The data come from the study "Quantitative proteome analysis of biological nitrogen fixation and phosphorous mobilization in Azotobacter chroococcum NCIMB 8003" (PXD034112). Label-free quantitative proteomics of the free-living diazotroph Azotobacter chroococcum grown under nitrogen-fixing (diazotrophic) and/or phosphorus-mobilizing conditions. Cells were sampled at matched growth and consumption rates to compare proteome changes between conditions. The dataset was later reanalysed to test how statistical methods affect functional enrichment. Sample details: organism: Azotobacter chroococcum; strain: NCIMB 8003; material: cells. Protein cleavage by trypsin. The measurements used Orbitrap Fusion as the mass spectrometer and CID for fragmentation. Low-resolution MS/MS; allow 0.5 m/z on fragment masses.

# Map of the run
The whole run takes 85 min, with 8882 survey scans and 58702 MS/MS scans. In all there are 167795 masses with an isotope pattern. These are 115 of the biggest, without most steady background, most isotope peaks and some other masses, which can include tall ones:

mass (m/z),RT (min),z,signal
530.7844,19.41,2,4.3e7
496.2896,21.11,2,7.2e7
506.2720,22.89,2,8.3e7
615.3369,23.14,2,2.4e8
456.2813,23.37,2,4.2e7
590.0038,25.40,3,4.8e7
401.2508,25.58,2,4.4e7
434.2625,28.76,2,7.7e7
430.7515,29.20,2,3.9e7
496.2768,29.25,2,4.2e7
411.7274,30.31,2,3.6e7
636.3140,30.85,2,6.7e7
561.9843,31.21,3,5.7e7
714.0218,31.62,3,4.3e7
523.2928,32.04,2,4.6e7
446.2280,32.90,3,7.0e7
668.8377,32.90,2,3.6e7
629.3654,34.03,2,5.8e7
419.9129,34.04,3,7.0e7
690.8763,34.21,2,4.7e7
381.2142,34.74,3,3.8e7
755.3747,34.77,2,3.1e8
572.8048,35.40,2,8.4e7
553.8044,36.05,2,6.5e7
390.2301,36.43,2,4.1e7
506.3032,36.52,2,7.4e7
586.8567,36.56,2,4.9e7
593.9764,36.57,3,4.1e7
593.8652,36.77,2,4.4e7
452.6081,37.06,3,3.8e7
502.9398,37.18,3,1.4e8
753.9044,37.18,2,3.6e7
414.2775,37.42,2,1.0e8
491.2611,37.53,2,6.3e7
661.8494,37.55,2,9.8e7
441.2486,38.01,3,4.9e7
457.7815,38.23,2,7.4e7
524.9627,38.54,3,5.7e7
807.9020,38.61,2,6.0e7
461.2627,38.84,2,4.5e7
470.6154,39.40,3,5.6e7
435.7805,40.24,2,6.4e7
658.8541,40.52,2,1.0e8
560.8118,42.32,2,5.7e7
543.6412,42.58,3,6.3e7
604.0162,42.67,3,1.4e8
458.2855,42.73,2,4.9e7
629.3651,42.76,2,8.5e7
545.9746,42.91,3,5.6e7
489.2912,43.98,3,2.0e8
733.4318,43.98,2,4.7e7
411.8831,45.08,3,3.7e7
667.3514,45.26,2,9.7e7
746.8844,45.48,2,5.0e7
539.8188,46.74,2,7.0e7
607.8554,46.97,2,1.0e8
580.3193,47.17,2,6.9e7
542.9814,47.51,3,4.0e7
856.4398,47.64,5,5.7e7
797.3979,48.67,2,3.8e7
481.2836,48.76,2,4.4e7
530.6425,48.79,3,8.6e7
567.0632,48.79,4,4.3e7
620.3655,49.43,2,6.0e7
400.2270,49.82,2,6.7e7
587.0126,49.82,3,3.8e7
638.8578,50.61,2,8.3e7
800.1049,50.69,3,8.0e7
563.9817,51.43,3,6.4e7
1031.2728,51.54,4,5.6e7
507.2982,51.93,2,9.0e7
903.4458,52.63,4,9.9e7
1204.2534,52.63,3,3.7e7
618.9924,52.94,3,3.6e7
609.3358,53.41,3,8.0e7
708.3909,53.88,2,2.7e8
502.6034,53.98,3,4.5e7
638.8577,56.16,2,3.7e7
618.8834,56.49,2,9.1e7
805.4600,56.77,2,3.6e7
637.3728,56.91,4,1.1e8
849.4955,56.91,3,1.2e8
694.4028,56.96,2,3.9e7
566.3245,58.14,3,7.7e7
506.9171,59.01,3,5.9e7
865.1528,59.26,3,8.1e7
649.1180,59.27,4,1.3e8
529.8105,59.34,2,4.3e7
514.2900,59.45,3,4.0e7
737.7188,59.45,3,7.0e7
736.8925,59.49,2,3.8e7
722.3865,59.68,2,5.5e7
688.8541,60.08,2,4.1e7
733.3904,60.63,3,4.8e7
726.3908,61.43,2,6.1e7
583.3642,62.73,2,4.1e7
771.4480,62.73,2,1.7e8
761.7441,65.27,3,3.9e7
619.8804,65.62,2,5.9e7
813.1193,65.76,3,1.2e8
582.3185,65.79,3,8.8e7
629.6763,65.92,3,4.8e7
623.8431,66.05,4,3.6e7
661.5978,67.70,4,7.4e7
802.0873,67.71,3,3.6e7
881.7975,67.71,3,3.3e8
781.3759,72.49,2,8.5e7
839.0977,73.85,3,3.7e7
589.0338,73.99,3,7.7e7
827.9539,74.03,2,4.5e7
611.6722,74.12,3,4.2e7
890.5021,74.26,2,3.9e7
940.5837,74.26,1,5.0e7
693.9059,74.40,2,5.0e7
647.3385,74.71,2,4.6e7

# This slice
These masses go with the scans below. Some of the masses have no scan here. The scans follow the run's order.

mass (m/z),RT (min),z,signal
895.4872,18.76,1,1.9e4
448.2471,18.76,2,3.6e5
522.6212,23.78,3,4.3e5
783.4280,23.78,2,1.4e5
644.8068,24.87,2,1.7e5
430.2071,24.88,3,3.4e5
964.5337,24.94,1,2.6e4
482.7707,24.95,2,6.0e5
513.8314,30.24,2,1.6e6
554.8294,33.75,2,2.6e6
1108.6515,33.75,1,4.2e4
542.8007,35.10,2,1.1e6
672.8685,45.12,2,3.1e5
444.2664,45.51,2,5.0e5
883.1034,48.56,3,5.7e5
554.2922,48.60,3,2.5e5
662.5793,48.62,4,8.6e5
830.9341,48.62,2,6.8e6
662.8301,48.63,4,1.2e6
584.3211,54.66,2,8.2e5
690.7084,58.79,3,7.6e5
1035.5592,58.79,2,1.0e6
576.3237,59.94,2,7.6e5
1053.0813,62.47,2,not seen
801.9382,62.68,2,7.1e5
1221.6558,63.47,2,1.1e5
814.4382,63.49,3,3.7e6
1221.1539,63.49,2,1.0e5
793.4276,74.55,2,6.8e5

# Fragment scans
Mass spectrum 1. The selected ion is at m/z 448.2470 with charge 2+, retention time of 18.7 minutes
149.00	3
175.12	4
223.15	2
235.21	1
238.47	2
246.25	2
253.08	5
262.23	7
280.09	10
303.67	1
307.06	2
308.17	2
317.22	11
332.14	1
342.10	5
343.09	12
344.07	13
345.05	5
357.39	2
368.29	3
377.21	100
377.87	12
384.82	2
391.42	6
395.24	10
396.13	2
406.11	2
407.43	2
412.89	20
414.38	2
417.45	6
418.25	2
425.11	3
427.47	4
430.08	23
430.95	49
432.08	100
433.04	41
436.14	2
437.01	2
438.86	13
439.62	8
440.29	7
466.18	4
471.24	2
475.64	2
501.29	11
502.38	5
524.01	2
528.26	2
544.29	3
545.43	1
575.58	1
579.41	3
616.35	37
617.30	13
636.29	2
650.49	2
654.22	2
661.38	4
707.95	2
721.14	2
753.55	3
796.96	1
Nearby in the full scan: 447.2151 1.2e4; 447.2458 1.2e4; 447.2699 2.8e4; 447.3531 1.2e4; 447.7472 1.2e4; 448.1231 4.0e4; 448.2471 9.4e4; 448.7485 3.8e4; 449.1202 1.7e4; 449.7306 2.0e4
Marked peaks: [(175.12, "y1"), (262.23, "b3-H2O"), (280.09, "b3"), (317.22, "y3"), (377.21, "y7²⁺"), (395.24, "b4"), (396.13, "b4 13C"), (412.89, "y8²⁺"), (430.08, "y4"), (466.18, "b5"), (501.29, "y5"), (579.41, "b6"), (616.35, "y6"), (617.30, "y6 13C")]
Putative IDs: {"AAHDALAAR": "99%"}

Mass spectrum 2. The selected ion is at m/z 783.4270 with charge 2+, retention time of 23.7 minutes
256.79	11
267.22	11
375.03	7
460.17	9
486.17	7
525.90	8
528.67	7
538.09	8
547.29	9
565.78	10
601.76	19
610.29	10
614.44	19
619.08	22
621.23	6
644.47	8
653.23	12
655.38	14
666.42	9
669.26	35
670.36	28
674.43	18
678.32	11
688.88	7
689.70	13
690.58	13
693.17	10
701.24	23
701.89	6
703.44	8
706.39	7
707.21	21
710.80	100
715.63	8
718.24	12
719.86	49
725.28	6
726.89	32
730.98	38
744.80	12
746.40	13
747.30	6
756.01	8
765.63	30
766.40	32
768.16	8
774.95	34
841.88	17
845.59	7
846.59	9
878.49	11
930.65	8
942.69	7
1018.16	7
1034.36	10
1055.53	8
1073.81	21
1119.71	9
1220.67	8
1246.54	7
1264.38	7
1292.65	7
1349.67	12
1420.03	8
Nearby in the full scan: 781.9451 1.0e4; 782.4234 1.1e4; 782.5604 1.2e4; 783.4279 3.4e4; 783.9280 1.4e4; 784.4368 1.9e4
Marked peaks: [(619.08, "y10²⁺ or b6-H2O"), (710.80, "b12²⁺"), (726.89, "y12²⁺"), (765.63, "b7"), (878.49, "b8"), (1034.36, "b9"), (1055.53, "y9-H2O"), (1073.81, "y9")]
Putative IDs: {"LSEYGSQLREKQK": "98%"}

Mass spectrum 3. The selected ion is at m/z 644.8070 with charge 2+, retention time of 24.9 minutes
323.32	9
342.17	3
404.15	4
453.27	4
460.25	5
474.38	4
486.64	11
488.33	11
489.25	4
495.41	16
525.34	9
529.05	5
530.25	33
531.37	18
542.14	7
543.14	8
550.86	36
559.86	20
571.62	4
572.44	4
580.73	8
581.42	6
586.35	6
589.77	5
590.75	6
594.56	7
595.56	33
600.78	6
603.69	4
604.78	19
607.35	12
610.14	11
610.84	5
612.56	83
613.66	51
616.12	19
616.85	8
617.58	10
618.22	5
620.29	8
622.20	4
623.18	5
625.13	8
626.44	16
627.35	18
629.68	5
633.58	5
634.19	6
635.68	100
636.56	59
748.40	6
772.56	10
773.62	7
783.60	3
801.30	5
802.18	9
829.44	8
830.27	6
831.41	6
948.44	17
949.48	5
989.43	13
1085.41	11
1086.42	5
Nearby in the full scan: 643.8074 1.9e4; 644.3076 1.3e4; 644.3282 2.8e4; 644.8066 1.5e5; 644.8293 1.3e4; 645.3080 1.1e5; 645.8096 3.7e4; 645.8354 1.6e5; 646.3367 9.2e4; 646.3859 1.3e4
Marked peaks: [(323.32, "y3-H2O"), (460.25, "b4"), (488.33, "y4"), (495.41, "y8²⁺"), (550.86, "y9-H2O²⁺"), (559.86, "y9²⁺"), (595.56, "y10²⁺"), (772.56, "y6"), (801.30, "b7"), (829.44, "y7"), (830.27, "y7 13C"), (948.44, "b8"), (949.48, "b8 13C"), (989.43, "y8"), (1085.41, "b9"), (1086.42, "b9 13C")]
Putative IDs: {"VAEC(cam)GHFFHGK": "99%"}

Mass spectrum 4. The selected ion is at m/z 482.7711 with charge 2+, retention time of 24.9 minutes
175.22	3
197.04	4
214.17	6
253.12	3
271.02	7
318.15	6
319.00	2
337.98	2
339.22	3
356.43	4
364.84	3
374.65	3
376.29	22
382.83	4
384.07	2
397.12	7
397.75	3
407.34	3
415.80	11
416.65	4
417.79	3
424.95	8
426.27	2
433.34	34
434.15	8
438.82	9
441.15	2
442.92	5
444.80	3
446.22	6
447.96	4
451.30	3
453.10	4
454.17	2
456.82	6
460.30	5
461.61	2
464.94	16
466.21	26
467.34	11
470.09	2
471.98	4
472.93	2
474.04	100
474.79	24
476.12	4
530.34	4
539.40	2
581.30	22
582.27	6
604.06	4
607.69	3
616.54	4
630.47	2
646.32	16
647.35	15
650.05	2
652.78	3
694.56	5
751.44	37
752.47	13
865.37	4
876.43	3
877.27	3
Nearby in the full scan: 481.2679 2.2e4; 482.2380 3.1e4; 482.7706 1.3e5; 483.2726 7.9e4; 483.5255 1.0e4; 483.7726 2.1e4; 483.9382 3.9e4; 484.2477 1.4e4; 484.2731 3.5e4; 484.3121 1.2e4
Marked peaks: [(175.22, "y1"), (197.04, "b2-NH3"), (214.17, "b2"), (253.12, "b3-H2O"), (271.02, "b3"), (376.29, "y6²⁺"), (433.34, "y7²⁺"), (466.21, "y3"), (467.34, "y3 13C"), (474.04, "precursor-H2O²⁺"), (581.30, "y4"), (582.27, "y4 13C"), (751.44, "y6"), (752.47, "y6 13C"), (865.37, "y7")]
Putative IDs: {"VNGLDYKR": "99%"}

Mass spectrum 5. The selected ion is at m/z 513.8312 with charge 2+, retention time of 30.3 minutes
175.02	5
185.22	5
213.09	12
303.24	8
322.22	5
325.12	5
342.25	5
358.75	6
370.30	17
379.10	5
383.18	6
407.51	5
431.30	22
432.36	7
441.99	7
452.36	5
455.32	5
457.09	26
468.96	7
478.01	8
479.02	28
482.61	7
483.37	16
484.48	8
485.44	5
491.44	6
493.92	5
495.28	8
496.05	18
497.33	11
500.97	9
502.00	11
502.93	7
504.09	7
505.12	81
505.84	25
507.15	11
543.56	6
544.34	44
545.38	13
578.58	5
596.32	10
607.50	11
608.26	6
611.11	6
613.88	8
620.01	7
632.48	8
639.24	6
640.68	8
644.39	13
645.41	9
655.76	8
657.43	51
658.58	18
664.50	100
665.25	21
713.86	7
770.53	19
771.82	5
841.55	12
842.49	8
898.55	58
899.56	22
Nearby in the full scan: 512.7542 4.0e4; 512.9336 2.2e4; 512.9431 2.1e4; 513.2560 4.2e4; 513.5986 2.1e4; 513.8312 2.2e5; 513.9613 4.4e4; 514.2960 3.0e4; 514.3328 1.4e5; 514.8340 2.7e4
Marked peaks: [(175.02, "y1"), (342.25, "a4"), (370.30, "b4"), (431.30, "y4"), (432.36, "y4 13C"), (455.32, "a5"), (483.37, "b5"), (505.12, "precursor-H2O²⁺"), (544.34, "y5"), (545.38, "y5 13C"), (596.32, "b6"), (657.43, "y6"), (658.58, "y6 13C"), (770.53, "y7"), (841.55, "y8"), (842.49, "y8 13C"), (898.55, "y9"), (899.56, "y9 13C")]
Putative IDs: {"KGAILLNAAR": "99%"}

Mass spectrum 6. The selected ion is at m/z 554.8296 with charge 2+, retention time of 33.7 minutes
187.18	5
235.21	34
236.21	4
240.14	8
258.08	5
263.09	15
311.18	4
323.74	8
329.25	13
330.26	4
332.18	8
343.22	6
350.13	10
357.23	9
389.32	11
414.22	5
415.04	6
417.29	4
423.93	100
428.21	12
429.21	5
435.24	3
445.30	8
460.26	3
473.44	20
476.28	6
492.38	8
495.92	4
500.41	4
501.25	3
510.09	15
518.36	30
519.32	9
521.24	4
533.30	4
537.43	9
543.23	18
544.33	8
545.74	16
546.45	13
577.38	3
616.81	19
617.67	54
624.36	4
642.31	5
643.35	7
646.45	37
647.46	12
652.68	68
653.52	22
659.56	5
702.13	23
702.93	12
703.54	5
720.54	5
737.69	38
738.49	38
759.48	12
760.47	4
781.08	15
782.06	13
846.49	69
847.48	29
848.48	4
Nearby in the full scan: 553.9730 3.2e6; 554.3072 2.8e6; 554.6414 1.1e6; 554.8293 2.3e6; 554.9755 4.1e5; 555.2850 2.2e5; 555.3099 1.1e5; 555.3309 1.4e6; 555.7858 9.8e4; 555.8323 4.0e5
Marked peaks: [(235.21, "a2"), (263.09, "b2"), (323.74, "y5²⁺"), (332.18, "b3-H2O"), (350.13, "b3"), (389.32, "y3"), (423.93, "y7²⁺"), (435.24, "a4"), (445.30, "b4-H2O"), (473.44, "y8²⁺"), (500.41, "y4-H2O"), (518.36, "y4"), (519.32, "y4 13C"), (545.74, "precursor-H2O²⁺"), (646.45, "y5"), (647.46, "y5 13C"), (720.54, "b6"), (759.48, "y6"), (760.47, "y6 13C"), (846.49, "y7"), (847.48, "y7 13C")]
Putative IDs: {"YVSLKETIR": "99%"}

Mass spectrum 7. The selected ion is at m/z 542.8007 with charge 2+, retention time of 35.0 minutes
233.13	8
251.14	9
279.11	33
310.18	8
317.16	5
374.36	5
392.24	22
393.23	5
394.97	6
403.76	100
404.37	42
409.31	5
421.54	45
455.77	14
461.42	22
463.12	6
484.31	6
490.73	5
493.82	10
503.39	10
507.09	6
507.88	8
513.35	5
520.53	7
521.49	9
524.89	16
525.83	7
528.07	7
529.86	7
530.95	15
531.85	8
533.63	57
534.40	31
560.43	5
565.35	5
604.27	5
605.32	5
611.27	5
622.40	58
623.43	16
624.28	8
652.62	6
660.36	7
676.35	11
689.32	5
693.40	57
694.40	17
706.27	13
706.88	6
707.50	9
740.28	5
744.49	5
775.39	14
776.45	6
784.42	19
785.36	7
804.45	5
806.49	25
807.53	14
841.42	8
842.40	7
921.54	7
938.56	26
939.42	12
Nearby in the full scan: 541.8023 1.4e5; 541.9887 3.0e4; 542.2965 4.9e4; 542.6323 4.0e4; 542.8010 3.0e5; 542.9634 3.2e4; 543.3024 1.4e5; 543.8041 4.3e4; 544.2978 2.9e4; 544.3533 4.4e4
Marked peaks: [(251.14, "a2"), (279.11, "b2"), (310.18, "y2"), (392.24, "b3 or y3-NH3"), (403.76, "y7²⁺"), (409.31, "y3"), (461.42, "y8²⁺"), (463.12, "b4"), (533.63, "precursor-H2O²⁺"), (565.35, "y4"), (605.32, "y5-NH3"), (622.40, "y5"), (623.43, "y5 13C"), (676.35, "b6"), (693.40, "y6"), (694.40, "y6 13C"), (775.39, "b7"), (776.45, "b7 13C"), (806.49, "y7"), (807.53, "y7 13C"), (938.56, "b8"), (939.42, "b8 13C")]
Putative IDs: {"YDLAGRVYK": "99%"}

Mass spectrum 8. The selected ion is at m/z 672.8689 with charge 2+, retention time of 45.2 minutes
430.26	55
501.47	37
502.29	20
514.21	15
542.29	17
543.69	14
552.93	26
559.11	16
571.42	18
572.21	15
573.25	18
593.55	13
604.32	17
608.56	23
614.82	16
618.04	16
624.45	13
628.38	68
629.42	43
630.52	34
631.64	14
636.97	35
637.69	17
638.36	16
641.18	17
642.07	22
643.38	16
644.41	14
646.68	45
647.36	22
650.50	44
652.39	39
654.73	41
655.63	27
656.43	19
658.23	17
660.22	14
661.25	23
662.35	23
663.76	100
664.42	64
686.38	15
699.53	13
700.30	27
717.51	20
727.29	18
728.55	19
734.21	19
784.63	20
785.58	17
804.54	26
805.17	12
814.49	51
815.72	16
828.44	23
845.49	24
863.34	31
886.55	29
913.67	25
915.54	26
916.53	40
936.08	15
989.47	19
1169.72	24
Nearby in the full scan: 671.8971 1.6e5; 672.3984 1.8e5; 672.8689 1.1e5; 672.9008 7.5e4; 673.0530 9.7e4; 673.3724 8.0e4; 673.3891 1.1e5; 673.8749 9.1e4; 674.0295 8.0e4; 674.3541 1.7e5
Marked peaks: [(430.26, "b4"), (514.21, "b5-NH3"), (571.42, "y5"), (628.38, "y6"), (663.76, "precursor-H2O²⁺"), (700.30, "b7-NH3"), (717.51, "b7"), (727.29, "y7"), (814.49, "y8"), (915.54, "y9")]
Putative IDs: {"QSDVTSVGPVLSR": "99%"}

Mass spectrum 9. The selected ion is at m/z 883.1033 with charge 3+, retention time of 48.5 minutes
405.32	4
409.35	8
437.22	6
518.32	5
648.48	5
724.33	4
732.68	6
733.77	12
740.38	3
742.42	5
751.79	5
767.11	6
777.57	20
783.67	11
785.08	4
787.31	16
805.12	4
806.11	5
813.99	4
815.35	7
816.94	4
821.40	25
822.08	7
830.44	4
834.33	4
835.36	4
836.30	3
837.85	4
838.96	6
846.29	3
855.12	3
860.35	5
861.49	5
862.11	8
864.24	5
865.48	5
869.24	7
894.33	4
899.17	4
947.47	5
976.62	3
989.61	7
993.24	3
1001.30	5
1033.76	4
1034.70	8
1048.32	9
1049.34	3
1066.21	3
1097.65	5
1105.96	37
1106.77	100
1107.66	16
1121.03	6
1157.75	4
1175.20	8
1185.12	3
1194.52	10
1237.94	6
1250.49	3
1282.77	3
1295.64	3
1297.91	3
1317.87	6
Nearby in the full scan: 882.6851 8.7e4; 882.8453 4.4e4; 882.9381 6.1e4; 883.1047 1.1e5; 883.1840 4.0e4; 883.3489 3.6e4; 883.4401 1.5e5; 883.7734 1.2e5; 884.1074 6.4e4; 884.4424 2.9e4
Marked peaks: [(409.35, "a4"), (437.22, "b4"), (777.57, "y20-H2O³⁺"), (783.67, "y20³⁺"), (787.31, "y7"), (805.12, "y14²⁺"), (821.40, "y21³⁺"), (947.47, "y8"), (1105.96, "y19²⁺"), (1194.52, "y10"), (1295.64, "y11")]
Putative IDs: {"ADIHPNYVEIEATC(cam)SC(cam)GNVIKTR": "90%"}

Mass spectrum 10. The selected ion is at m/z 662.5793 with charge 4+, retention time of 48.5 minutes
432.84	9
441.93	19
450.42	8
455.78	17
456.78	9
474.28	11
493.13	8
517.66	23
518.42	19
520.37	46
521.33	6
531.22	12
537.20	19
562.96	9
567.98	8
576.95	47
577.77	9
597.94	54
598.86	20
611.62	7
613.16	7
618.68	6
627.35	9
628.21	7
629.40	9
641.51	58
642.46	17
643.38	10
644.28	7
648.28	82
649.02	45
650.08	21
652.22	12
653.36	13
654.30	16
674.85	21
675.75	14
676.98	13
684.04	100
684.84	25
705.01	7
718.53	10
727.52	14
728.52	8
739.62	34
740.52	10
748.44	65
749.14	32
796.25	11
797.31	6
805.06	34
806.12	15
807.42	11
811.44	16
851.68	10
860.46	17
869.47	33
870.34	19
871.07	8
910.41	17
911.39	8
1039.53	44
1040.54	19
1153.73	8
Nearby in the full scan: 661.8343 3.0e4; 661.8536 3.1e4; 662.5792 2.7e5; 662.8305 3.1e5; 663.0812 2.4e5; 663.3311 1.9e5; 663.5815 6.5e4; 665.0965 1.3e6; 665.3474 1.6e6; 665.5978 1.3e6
Marked peaks: [(432.84, "y11³⁺"), (455.78, "b8²⁺"), (520.37, "b9²⁺"), (537.20, "y14³⁺"), (576.95, "b10²⁺"), (597.94, "y10²⁺"), (613.16, "y16³⁺"), (641.51, "b11²⁺"), (648.28, "b6 or y11²⁺"), (684.04, "y12²⁺"), (718.53, "b13-H2O²⁺"), (727.52, "b13²⁺"), (748.44, "y13²⁺"), (805.06, "y14²⁺"), (807.42, "b14²⁺"), (811.44, "b7"), (869.47, "y15²⁺"), (910.41, "b8"), (911.39, "b8 13C"), (1039.53, "b9"), (1040.54, "b9 13C")]
Putative IDs: {"ADIHPNYVEIEATC(cam)SC(cam)GNVIKTR": "99%"}

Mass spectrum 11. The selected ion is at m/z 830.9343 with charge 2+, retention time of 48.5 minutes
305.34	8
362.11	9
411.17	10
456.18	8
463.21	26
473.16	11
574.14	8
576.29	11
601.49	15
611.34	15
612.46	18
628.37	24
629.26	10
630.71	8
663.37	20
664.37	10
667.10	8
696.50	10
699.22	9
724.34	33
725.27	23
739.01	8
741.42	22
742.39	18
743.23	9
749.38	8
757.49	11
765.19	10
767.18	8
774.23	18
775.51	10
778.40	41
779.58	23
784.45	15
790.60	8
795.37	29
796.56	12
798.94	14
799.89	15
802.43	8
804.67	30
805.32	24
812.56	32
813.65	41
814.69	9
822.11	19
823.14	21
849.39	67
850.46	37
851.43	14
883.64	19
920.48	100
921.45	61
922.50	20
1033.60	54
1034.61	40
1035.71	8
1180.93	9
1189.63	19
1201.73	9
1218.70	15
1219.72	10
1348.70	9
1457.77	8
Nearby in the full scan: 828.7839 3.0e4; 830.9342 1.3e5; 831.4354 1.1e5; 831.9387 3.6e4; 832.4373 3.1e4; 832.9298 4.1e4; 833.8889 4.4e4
Marked peaks: [(305.34, "y3"), (362.11, "y4"), (463.21, "y5"), (576.29, "y6"), (611.34, "b6-NH3"), (628.37, "b6"), (629.26, "b6 13C"), (663.37, "y7"), (664.37, "y7 13C"), (724.34, "b7-NH3"), (739.01, "y15²⁺"), (741.42, "b7"), (778.40, "y8"), (779.58, "y8 13C"), (784.45, "a8"), (795.37, "b8-NH3"), (796.56, "b8-NH3 13C"), (812.56, "b8"), (822.11, "precursor-H2O²⁺"), (849.39, "y9"), (850.46, "y9 13C"), (920.48, "y10"), (921.45, "y10 13C"), (1033.60, "y11"), (1034.61, "y11 13C"), (1218.70, "y13"), (1219.72, "y13 13C"), (1457.77, "b15")]
Putative IDs: {"IAEENAIAADSITGTGK": "50%", "IAEENALAADSITGTGK": "50%"}
The I/L forms fit the peaks equally well.

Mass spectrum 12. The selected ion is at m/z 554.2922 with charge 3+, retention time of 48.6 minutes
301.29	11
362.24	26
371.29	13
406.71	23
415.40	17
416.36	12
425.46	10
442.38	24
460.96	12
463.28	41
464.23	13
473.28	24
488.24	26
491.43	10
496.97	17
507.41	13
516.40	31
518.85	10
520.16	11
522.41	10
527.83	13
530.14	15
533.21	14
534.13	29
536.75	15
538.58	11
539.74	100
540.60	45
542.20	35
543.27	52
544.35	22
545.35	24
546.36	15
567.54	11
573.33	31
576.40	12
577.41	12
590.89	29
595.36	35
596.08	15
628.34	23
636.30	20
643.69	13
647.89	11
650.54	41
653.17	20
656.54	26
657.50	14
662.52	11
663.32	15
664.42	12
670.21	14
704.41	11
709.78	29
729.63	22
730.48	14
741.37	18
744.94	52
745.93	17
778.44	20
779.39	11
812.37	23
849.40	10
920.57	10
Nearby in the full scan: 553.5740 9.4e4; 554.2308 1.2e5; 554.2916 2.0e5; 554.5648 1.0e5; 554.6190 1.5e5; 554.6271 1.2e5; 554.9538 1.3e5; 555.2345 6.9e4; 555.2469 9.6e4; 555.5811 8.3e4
Marked peaks: [(362.24, "y4"), (406.71, "b8²⁺"), (425.46, "y9²⁺"), (442.38, "b9²⁺"), (460.96, "y10²⁺"), (463.28, "y5"), (464.23, "y5 13C"), (543.27, "b11²⁺"), (576.40, "y6"), (628.34, "b6"), (650.54, "b13²⁺"), (663.32, "y7"), (729.63, "b15²⁺"), (741.37, "b7"), (778.44, "y8"), (779.39, "y8 13C"), (812.37, "b8"), (849.40, "y9"), (920.57, "y10")]
Putative IDs: {"IAEENAIAADSITGTGK": "50%", "IAEENALAADSITGTGK": "50%"}
The I/L forms fit the peaks equally well.

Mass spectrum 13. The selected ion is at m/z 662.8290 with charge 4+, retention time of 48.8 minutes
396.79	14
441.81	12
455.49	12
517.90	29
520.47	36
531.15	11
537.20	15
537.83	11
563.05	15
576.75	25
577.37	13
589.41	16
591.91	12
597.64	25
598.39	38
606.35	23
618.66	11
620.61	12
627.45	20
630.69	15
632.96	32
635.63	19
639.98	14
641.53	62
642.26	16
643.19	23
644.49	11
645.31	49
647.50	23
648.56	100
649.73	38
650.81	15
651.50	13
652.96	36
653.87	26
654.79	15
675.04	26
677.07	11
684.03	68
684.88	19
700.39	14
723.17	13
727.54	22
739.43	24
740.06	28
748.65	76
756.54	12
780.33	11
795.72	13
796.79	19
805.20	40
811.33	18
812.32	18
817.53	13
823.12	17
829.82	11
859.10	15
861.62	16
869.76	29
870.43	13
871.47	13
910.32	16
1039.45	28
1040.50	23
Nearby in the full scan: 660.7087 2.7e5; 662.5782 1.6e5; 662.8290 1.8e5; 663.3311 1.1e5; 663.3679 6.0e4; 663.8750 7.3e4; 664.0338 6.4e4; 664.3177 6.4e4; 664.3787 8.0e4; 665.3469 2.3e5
Marked peaks: [(520.47, "b9²⁺"), (641.53, "b11²⁺"), (648.56, "y11²⁺"), (677.07, "b12²⁺"), (684.03, "y12²⁺"), (727.54, "b13²⁺"), (748.65, "y13²⁺"), (805.20, "y14²⁺"), (811.33, "b7"), (869.76, "y15²⁺"), (1039.45, "b9"), (1040.50, "b9 13C")]
Putative IDs: {"ADIHPNYVEIEATC(cam)SC(cam)GNVIKTR selected as M+1": "85%", "ADIHPNYVEIEATC(cam)SC(cam)GN(deam)VIKTR": "5%"}
The extra dalton could be deamidation or an isotope peak.

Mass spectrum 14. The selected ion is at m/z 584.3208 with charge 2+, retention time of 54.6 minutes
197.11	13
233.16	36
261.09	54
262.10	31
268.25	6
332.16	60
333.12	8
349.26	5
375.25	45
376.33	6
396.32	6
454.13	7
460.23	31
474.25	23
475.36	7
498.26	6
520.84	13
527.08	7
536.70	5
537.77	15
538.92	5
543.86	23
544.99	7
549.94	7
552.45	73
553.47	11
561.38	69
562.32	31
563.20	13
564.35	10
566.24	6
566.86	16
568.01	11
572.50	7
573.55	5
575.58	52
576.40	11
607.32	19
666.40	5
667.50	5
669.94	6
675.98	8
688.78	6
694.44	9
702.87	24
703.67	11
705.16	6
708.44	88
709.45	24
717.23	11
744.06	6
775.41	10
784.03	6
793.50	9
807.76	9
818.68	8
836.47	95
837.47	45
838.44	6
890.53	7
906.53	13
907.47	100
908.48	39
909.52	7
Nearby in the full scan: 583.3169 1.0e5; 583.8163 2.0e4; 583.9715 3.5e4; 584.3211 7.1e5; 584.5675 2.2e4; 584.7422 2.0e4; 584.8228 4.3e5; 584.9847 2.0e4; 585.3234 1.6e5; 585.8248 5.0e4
Marked peaks: [(233.16, "a2"), (261.09, "b2"), (332.16, "b3"), (375.25, "y3"), (376.33, "y3 13C"), (460.23, "b4"), (474.25, "y4"), (475.36, "y4 13C"), (561.38, "y5"), (562.32, "y5 13C"), (575.58, "precursor-H2O²⁺"), (607.32, "b5"), (666.40, "a6"), (694.44, "b6"), (708.44, "y6"), (709.45, "y6 13C"), (775.41, "b7-H2O"), (793.50, "b7"), (836.47, "y7"), (837.47, "y7 13C"), (890.53, "y8-NH3"), (906.53, "b8"), (907.47, "y8"), (908.48, "y8 13C")]
Putative IDs: {"M(ox)LAQFSVLSR": "99%"}

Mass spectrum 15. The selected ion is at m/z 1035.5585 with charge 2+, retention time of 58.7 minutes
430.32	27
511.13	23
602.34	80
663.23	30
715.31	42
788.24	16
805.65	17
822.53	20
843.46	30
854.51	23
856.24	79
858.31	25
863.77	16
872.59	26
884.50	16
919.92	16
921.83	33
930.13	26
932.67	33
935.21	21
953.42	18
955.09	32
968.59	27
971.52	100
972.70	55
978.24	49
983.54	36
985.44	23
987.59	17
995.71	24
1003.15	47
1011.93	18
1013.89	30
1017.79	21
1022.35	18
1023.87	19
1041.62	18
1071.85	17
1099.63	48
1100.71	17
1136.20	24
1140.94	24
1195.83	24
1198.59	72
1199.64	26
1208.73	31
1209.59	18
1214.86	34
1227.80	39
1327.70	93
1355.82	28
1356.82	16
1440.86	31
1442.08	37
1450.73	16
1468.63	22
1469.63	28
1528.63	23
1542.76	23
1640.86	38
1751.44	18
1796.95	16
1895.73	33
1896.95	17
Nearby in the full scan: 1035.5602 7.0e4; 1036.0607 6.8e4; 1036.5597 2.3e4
Marked peaks: [(430.32, "y4"), (511.13, "b6-H2O"), (602.34, "y6"), (715.31, "y7"), (843.46, "y8"), (854.51, "b9-H2O"), (872.59, "b9"), (921.83, "y18²⁺"), (953.42, "b10-H2O"), (971.52, "y9 or b10"), (1099.63, "y10"), (1100.71, "y10 13C"), (1198.59, "y11"), (1199.64, "y11 13C"), (1327.70, "y12"), (1355.82, "b13"), (1356.82, "b13 13C"), (1440.86, "y13"), (1450.73, "b14-H2O"), (1640.86, "b16"), (1796.95, "b18")]
Putative IDs: {"VEGAATTLEVQQQLGDGVVR": "99%"}

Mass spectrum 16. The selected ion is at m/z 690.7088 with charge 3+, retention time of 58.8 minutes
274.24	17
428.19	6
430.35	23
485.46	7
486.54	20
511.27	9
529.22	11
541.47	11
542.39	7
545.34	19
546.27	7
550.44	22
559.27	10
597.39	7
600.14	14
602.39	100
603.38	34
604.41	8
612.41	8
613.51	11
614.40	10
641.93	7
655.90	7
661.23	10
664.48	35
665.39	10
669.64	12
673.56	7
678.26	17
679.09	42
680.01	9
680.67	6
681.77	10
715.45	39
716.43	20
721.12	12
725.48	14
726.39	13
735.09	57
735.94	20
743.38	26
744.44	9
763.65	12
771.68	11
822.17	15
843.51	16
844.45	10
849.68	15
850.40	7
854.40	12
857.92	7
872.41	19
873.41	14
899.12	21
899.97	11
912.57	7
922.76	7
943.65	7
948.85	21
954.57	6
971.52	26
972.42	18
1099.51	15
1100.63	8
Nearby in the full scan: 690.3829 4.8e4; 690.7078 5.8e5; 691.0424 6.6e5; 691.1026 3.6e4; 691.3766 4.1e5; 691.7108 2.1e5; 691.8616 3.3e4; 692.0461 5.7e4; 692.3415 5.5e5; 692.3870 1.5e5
The same neutral mass as scan 15, at another charge and at about the same time. Shared peaks include that scan's b9, y4, y6, y7 and y8.
Marked peaks: [(274.24, "y2"), (428.19, "b5"), (430.35, "y4"), (486.54, "b10²⁺ or y9²⁺"), (511.27, "b6-H2O"), (529.22, "b6"), (541.47, "b11-H2O²⁺ or y10-H2O²⁺"), (545.34, "y5"), (546.27, "y5 13C"), (550.44, "y10²⁺ or b11²⁺"), (600.14, "y11²⁺"), (602.39, "y6"), (603.38, "y6 13C"), (612.41, "b7-H2O"), (664.48, "y12²⁺"), (715.45, "y7"), (716.43, "y7 13C"), (721.12, "y13²⁺"), (735.09, "b14²⁺"), (743.38, "b8"), (744.44, "b8 13C"), (763.65, "b15²⁺"), (771.68, "y14²⁺"), (822.17, "y15²⁺"), (843.51, "y8"), (844.45, "y8 13C"), (849.68, "b17²⁺"), (854.40, "b9-H2O"), (872.41, "b9"), (873.41, "b9 13C"), (899.12, "b18²⁺"), (912.57, "y18-H2O²⁺"), (948.85, "b19²⁺"), (954.57, "y9-NH3"), (971.52, "y9 or b10"), (1099.51, "b11 or y10")]
Putative IDs: {"VEGAATTLEVQQQLGDGVVR": "99%"}

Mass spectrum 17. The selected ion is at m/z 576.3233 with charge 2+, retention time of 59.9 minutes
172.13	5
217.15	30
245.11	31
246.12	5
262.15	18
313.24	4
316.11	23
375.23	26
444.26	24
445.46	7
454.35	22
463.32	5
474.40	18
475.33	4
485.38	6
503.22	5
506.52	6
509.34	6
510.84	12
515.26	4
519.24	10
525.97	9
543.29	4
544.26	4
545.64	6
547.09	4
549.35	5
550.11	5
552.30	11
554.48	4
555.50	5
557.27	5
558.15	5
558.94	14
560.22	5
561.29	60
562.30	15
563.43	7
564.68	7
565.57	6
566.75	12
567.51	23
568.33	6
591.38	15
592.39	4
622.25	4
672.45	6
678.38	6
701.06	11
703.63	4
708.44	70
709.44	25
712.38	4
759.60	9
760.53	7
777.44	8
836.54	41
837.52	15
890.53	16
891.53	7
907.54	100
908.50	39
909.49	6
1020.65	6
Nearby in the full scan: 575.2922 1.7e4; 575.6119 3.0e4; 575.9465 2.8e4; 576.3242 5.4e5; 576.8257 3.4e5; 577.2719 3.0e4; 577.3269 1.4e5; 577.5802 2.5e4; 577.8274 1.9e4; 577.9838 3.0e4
Compared with scan 14, this peptide measures about 15.99 Da lighter. Shared peaks include scan 14's y3, y4, y5, y6, y7 and y8. Moved by the same mass: that scan's b2 to 245.11, b3 to 316.11, b4 to 444.26, b5 to 591.38, b6 to 678.38.
Marked peaks: [(217.15, "a2"), (245.11, "b2"), (262.15, "y2"), (316.11, "b3"), (375.23, "y3"), (444.26, "b4"), (454.35, "y8²⁺"), (474.40, "y4"), (475.33, "y4 13C"), (510.84, "y9²⁺"), (543.29, "y5-H2O"), (561.29, "y5"), (562.30, "y5 13C"), (567.51, "precursor-H2O²⁺"), (591.38, "b5"), (592.39, "b5 13C"), (678.38, "b6"), (708.44, "y6"), (709.44, "y6 13C"), (777.44, "b7"), (836.54, "y7"), (837.52, "y7 13C"), (890.53, "b8"), (891.53, "b8 13C"), (907.54, "y8"), (908.50, "y8 13C"), (1020.65, "y9")]
Putative IDs: {"MLAQFSVLSR": "99%"}

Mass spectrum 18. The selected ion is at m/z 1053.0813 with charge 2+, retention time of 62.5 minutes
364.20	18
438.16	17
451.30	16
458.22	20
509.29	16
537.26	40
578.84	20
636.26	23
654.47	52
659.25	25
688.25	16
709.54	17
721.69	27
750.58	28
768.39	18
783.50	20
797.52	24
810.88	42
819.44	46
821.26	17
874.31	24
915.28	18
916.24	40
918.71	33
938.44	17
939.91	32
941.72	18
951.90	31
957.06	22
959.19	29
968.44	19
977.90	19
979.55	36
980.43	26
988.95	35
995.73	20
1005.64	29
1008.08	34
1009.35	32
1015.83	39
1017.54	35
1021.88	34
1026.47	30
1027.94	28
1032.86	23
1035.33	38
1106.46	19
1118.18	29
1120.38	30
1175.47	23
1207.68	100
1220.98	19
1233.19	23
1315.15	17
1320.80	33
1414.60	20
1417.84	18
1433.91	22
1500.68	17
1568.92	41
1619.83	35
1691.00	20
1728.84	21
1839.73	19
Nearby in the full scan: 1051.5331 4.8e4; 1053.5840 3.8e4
Marked peaks: [(458.22, "a5"), (654.47, "b7-H2O"), (688.25, "y6"), (810.88, "y15²⁺"), (819.44, "y7"), (874.31, "b17²⁺"), (918.71, "y8"), (951.90, "y18²⁺"), (995.73, "b10-H2O"), (1005.64, "y9"), (1207.68, "y11"), (1320.80, "y12"), (1417.84, "b14"), (1433.91, "y13"), (1619.83, "y15"), (1691.00, "y16"), (1728.84, "b17-H2O")]
Putative IDs: {"TTVLAGEIIDSSVMSKNALR": "99%"}

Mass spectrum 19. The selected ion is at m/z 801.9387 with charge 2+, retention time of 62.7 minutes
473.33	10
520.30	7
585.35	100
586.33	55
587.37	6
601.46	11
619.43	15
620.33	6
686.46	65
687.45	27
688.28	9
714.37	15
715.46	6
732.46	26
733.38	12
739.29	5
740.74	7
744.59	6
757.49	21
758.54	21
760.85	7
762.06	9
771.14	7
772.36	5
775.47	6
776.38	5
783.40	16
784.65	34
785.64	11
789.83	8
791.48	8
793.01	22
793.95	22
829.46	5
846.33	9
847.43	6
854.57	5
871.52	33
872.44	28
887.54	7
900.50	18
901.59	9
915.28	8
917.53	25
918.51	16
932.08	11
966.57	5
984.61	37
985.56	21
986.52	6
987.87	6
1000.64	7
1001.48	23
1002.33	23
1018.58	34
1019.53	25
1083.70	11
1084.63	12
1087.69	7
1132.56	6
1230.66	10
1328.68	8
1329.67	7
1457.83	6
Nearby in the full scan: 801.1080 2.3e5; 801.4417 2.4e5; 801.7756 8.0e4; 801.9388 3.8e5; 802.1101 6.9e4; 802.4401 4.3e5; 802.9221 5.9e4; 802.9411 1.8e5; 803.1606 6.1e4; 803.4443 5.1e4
Marked peaks: [(520.30, "b5"), (585.35, "y5"), (601.46, "b6-H2O"), (619.43, "b6"), (620.33, "b6 13C"), (686.46, "y6"), (687.45, "y6 13C"), (714.37, "b7-H2O"), (715.46, "b7-H2O 13C"), (732.46, "b7"), (733.38, "b7 13C"), (757.49, "y7"), (793.01, "precursor-H2O²⁺"), (829.46, "b8-NH3"), (854.57, "y8-NH3"), (871.52, "y8"), (900.50, "b9-NH3"), (901.59, "b9-NH3 13C"), (917.53, "b9"), (918.51, "b9 13C"), (966.57, "y9-H2O"), (984.61, "y9"), (985.56, "y9 13C"), (1000.64, "b10-H2O"), (1001.48, "b10-NH3"), (1018.58, "b10"), (1019.53, "b10 13C"), (1083.70, "y10"), (1087.69, "a11"), (1230.66, "y11"), (1328.68, "b13"), (1329.67, "b13 13C")]
Putative IDs: {"GDSLFVLNATPNVQK": "99%"}

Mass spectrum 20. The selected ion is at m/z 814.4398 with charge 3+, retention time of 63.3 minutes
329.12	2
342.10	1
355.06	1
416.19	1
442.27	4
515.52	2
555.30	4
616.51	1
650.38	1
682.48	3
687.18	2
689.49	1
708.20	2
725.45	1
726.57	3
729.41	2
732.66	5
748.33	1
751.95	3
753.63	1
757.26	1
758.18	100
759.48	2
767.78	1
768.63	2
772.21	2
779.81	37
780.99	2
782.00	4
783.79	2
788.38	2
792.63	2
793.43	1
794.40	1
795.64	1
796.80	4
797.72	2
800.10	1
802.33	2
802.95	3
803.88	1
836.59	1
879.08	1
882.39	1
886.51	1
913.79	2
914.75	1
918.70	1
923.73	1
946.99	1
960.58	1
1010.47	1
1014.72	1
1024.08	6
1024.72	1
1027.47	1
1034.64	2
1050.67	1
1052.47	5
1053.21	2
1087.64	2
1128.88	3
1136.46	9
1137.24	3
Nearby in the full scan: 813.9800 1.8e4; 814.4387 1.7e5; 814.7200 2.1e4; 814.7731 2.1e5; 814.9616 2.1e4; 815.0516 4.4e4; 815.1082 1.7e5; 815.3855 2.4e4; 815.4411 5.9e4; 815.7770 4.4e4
Marked peaks: [(732.66, "y14²⁺"), (758.18, "y23³⁺"), (1136.46, "y23²⁺")]
Putative IDs: {"VAPAGPGEIADAHEVQGLLTPVDGK": "90%"}

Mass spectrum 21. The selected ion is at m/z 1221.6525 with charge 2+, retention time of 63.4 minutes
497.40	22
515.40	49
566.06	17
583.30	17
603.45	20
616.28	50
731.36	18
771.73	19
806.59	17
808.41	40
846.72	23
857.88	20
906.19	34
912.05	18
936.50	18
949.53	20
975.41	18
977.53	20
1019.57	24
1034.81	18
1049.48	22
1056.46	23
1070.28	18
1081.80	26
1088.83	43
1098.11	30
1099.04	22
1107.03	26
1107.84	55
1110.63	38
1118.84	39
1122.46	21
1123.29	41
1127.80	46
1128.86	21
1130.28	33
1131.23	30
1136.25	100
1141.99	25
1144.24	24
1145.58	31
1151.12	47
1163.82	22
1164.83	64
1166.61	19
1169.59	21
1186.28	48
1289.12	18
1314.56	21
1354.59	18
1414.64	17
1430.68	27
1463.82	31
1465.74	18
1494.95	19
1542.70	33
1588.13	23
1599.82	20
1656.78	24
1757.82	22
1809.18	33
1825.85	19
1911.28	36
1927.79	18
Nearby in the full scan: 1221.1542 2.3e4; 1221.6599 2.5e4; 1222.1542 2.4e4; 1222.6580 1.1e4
Marked peaks: [(515.40, "y5"), (616.28, "y6"), (1049.48, "b12"), (1136.25, "y23²⁺"), (1414.64, "b15"), (1463.82, "y14"), (1542.70, "b16"), (1599.82, "b17"), (1825.85, "b19")]
Putative IDs: {"VAPAGPGEIADAHEVQGLLTPVDGK selected as M+1": "70%", "anything else": "30%"}

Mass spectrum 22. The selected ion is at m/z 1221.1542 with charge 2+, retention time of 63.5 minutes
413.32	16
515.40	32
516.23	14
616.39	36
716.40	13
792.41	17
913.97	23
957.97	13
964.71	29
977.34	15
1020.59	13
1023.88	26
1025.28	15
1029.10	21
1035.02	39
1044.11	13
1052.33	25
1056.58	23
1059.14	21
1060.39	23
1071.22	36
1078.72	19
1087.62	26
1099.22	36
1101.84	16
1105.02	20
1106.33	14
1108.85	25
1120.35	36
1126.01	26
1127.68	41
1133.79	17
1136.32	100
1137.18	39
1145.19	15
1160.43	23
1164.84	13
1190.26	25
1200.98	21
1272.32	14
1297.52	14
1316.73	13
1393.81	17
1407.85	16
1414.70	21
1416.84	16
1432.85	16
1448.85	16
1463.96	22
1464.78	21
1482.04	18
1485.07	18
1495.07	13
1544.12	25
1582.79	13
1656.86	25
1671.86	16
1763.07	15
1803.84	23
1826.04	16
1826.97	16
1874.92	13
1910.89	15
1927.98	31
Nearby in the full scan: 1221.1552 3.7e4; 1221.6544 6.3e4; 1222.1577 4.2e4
Marked peaks: [(515.40, "y5"), (516.23, "y5 13C"), (616.39, "y6"), (792.41, "b9"), (1023.88, "y20²⁺"), (1052.33, "y21²⁺"), (1087.62, "y22²⁺"), (1136.32, "y23²⁺"), (1414.70, "b15"), (1463.96, "y14"), (1464.78, "y14 13C"), (1582.79, "b17-NH3"), (1763.07, "y17"), (1826.04, "b19"), (1826.97, "b19 13C")]
Putative IDs: {"VAPAGPGEIADAHEVQGLLTPVDGK": "90%"}

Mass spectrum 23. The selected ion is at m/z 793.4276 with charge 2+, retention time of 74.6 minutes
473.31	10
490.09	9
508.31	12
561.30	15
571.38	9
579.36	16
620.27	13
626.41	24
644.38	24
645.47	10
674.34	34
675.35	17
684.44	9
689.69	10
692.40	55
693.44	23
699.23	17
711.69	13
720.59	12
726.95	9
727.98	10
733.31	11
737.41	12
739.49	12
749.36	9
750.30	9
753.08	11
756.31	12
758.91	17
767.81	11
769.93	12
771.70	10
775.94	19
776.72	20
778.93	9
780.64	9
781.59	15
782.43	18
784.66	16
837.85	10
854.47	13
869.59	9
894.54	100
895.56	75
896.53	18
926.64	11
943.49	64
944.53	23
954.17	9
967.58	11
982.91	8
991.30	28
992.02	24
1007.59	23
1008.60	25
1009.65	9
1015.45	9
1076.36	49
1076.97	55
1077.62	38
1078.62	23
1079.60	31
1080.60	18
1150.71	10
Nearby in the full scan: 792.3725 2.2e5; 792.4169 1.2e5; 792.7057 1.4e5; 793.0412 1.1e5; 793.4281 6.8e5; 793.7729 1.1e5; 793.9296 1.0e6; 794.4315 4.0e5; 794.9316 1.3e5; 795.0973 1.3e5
Marked peaks: [(490.09, "b5-H2O"), (508.31, "b5"), (561.30, "b6-H2O"), (571.38, "y4"), (579.36, "b6"), (674.34, "b7-H2O"), (675.35, "b7-H2O 13C"), (684.44, "y5"), (692.40, "b7"), (693.44, "b7 13C"), (784.66, "precursor-H2O²⁺"), (894.54, "y7"), (1007.59, "y8"), (1015.45, "b10")]
Putative IDs: {"TGDYAALPLLNFYK": "90%"}

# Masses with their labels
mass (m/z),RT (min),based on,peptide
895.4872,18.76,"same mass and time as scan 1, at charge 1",AAHDALAAR
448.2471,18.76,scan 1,AAHDALAAR
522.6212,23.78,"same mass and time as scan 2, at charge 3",LSEYGSQLREKQK
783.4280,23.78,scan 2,LSEYGSQLREKQK
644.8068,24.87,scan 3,VAEC(cam)GHFFHGK
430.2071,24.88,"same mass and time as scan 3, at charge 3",VAEC(cam)GHFFHGK
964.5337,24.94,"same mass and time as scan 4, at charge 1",VNGLDYKR
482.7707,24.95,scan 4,VNGLDYKR
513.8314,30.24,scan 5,KGAILLNAAR
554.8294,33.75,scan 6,YVSLKETIR
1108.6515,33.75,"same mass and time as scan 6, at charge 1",YVSLKETIR
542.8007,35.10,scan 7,YDLAGRVYK
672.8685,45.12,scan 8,QSDVTSVGPVLSR
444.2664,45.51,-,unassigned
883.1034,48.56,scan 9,ADIHPNYVEIEATC(cam)SC(cam)GNVIKTR
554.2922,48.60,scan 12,IAEENAIAADSITGTGK (I or L uncertain)
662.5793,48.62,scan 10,ADIHPNYVEIEATC(cam)SC(cam)GNVIKTR
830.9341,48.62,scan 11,IAEENAIAADSITGTGK (I or L uncertain)
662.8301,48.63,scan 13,ADIHPNYVEIEATC(cam)SC(cam)GNVIKTR selected as M+1
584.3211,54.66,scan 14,M(ox)LAQFSVLSR
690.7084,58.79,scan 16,VEGAATTLEVQQQLGDGVVR
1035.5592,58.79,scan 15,VEGAATTLEVQQQLGDGVVR
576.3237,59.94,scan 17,MLAQFSVLSR
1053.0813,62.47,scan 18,TTVLAGEIIDSSVMSKNALR
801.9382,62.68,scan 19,GDSLFVLNATPNVQK
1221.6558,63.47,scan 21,VAPAGPGEIADAHEVQGLLTPVDGK selected as M+1 (uncertain)
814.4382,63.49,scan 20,VAPAGPGEIADAHEVQGLLTPVDGK
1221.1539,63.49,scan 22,VAPAGPGEIADAHEVQGLLTPVDGK
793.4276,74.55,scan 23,TGDYAALPLLNFYK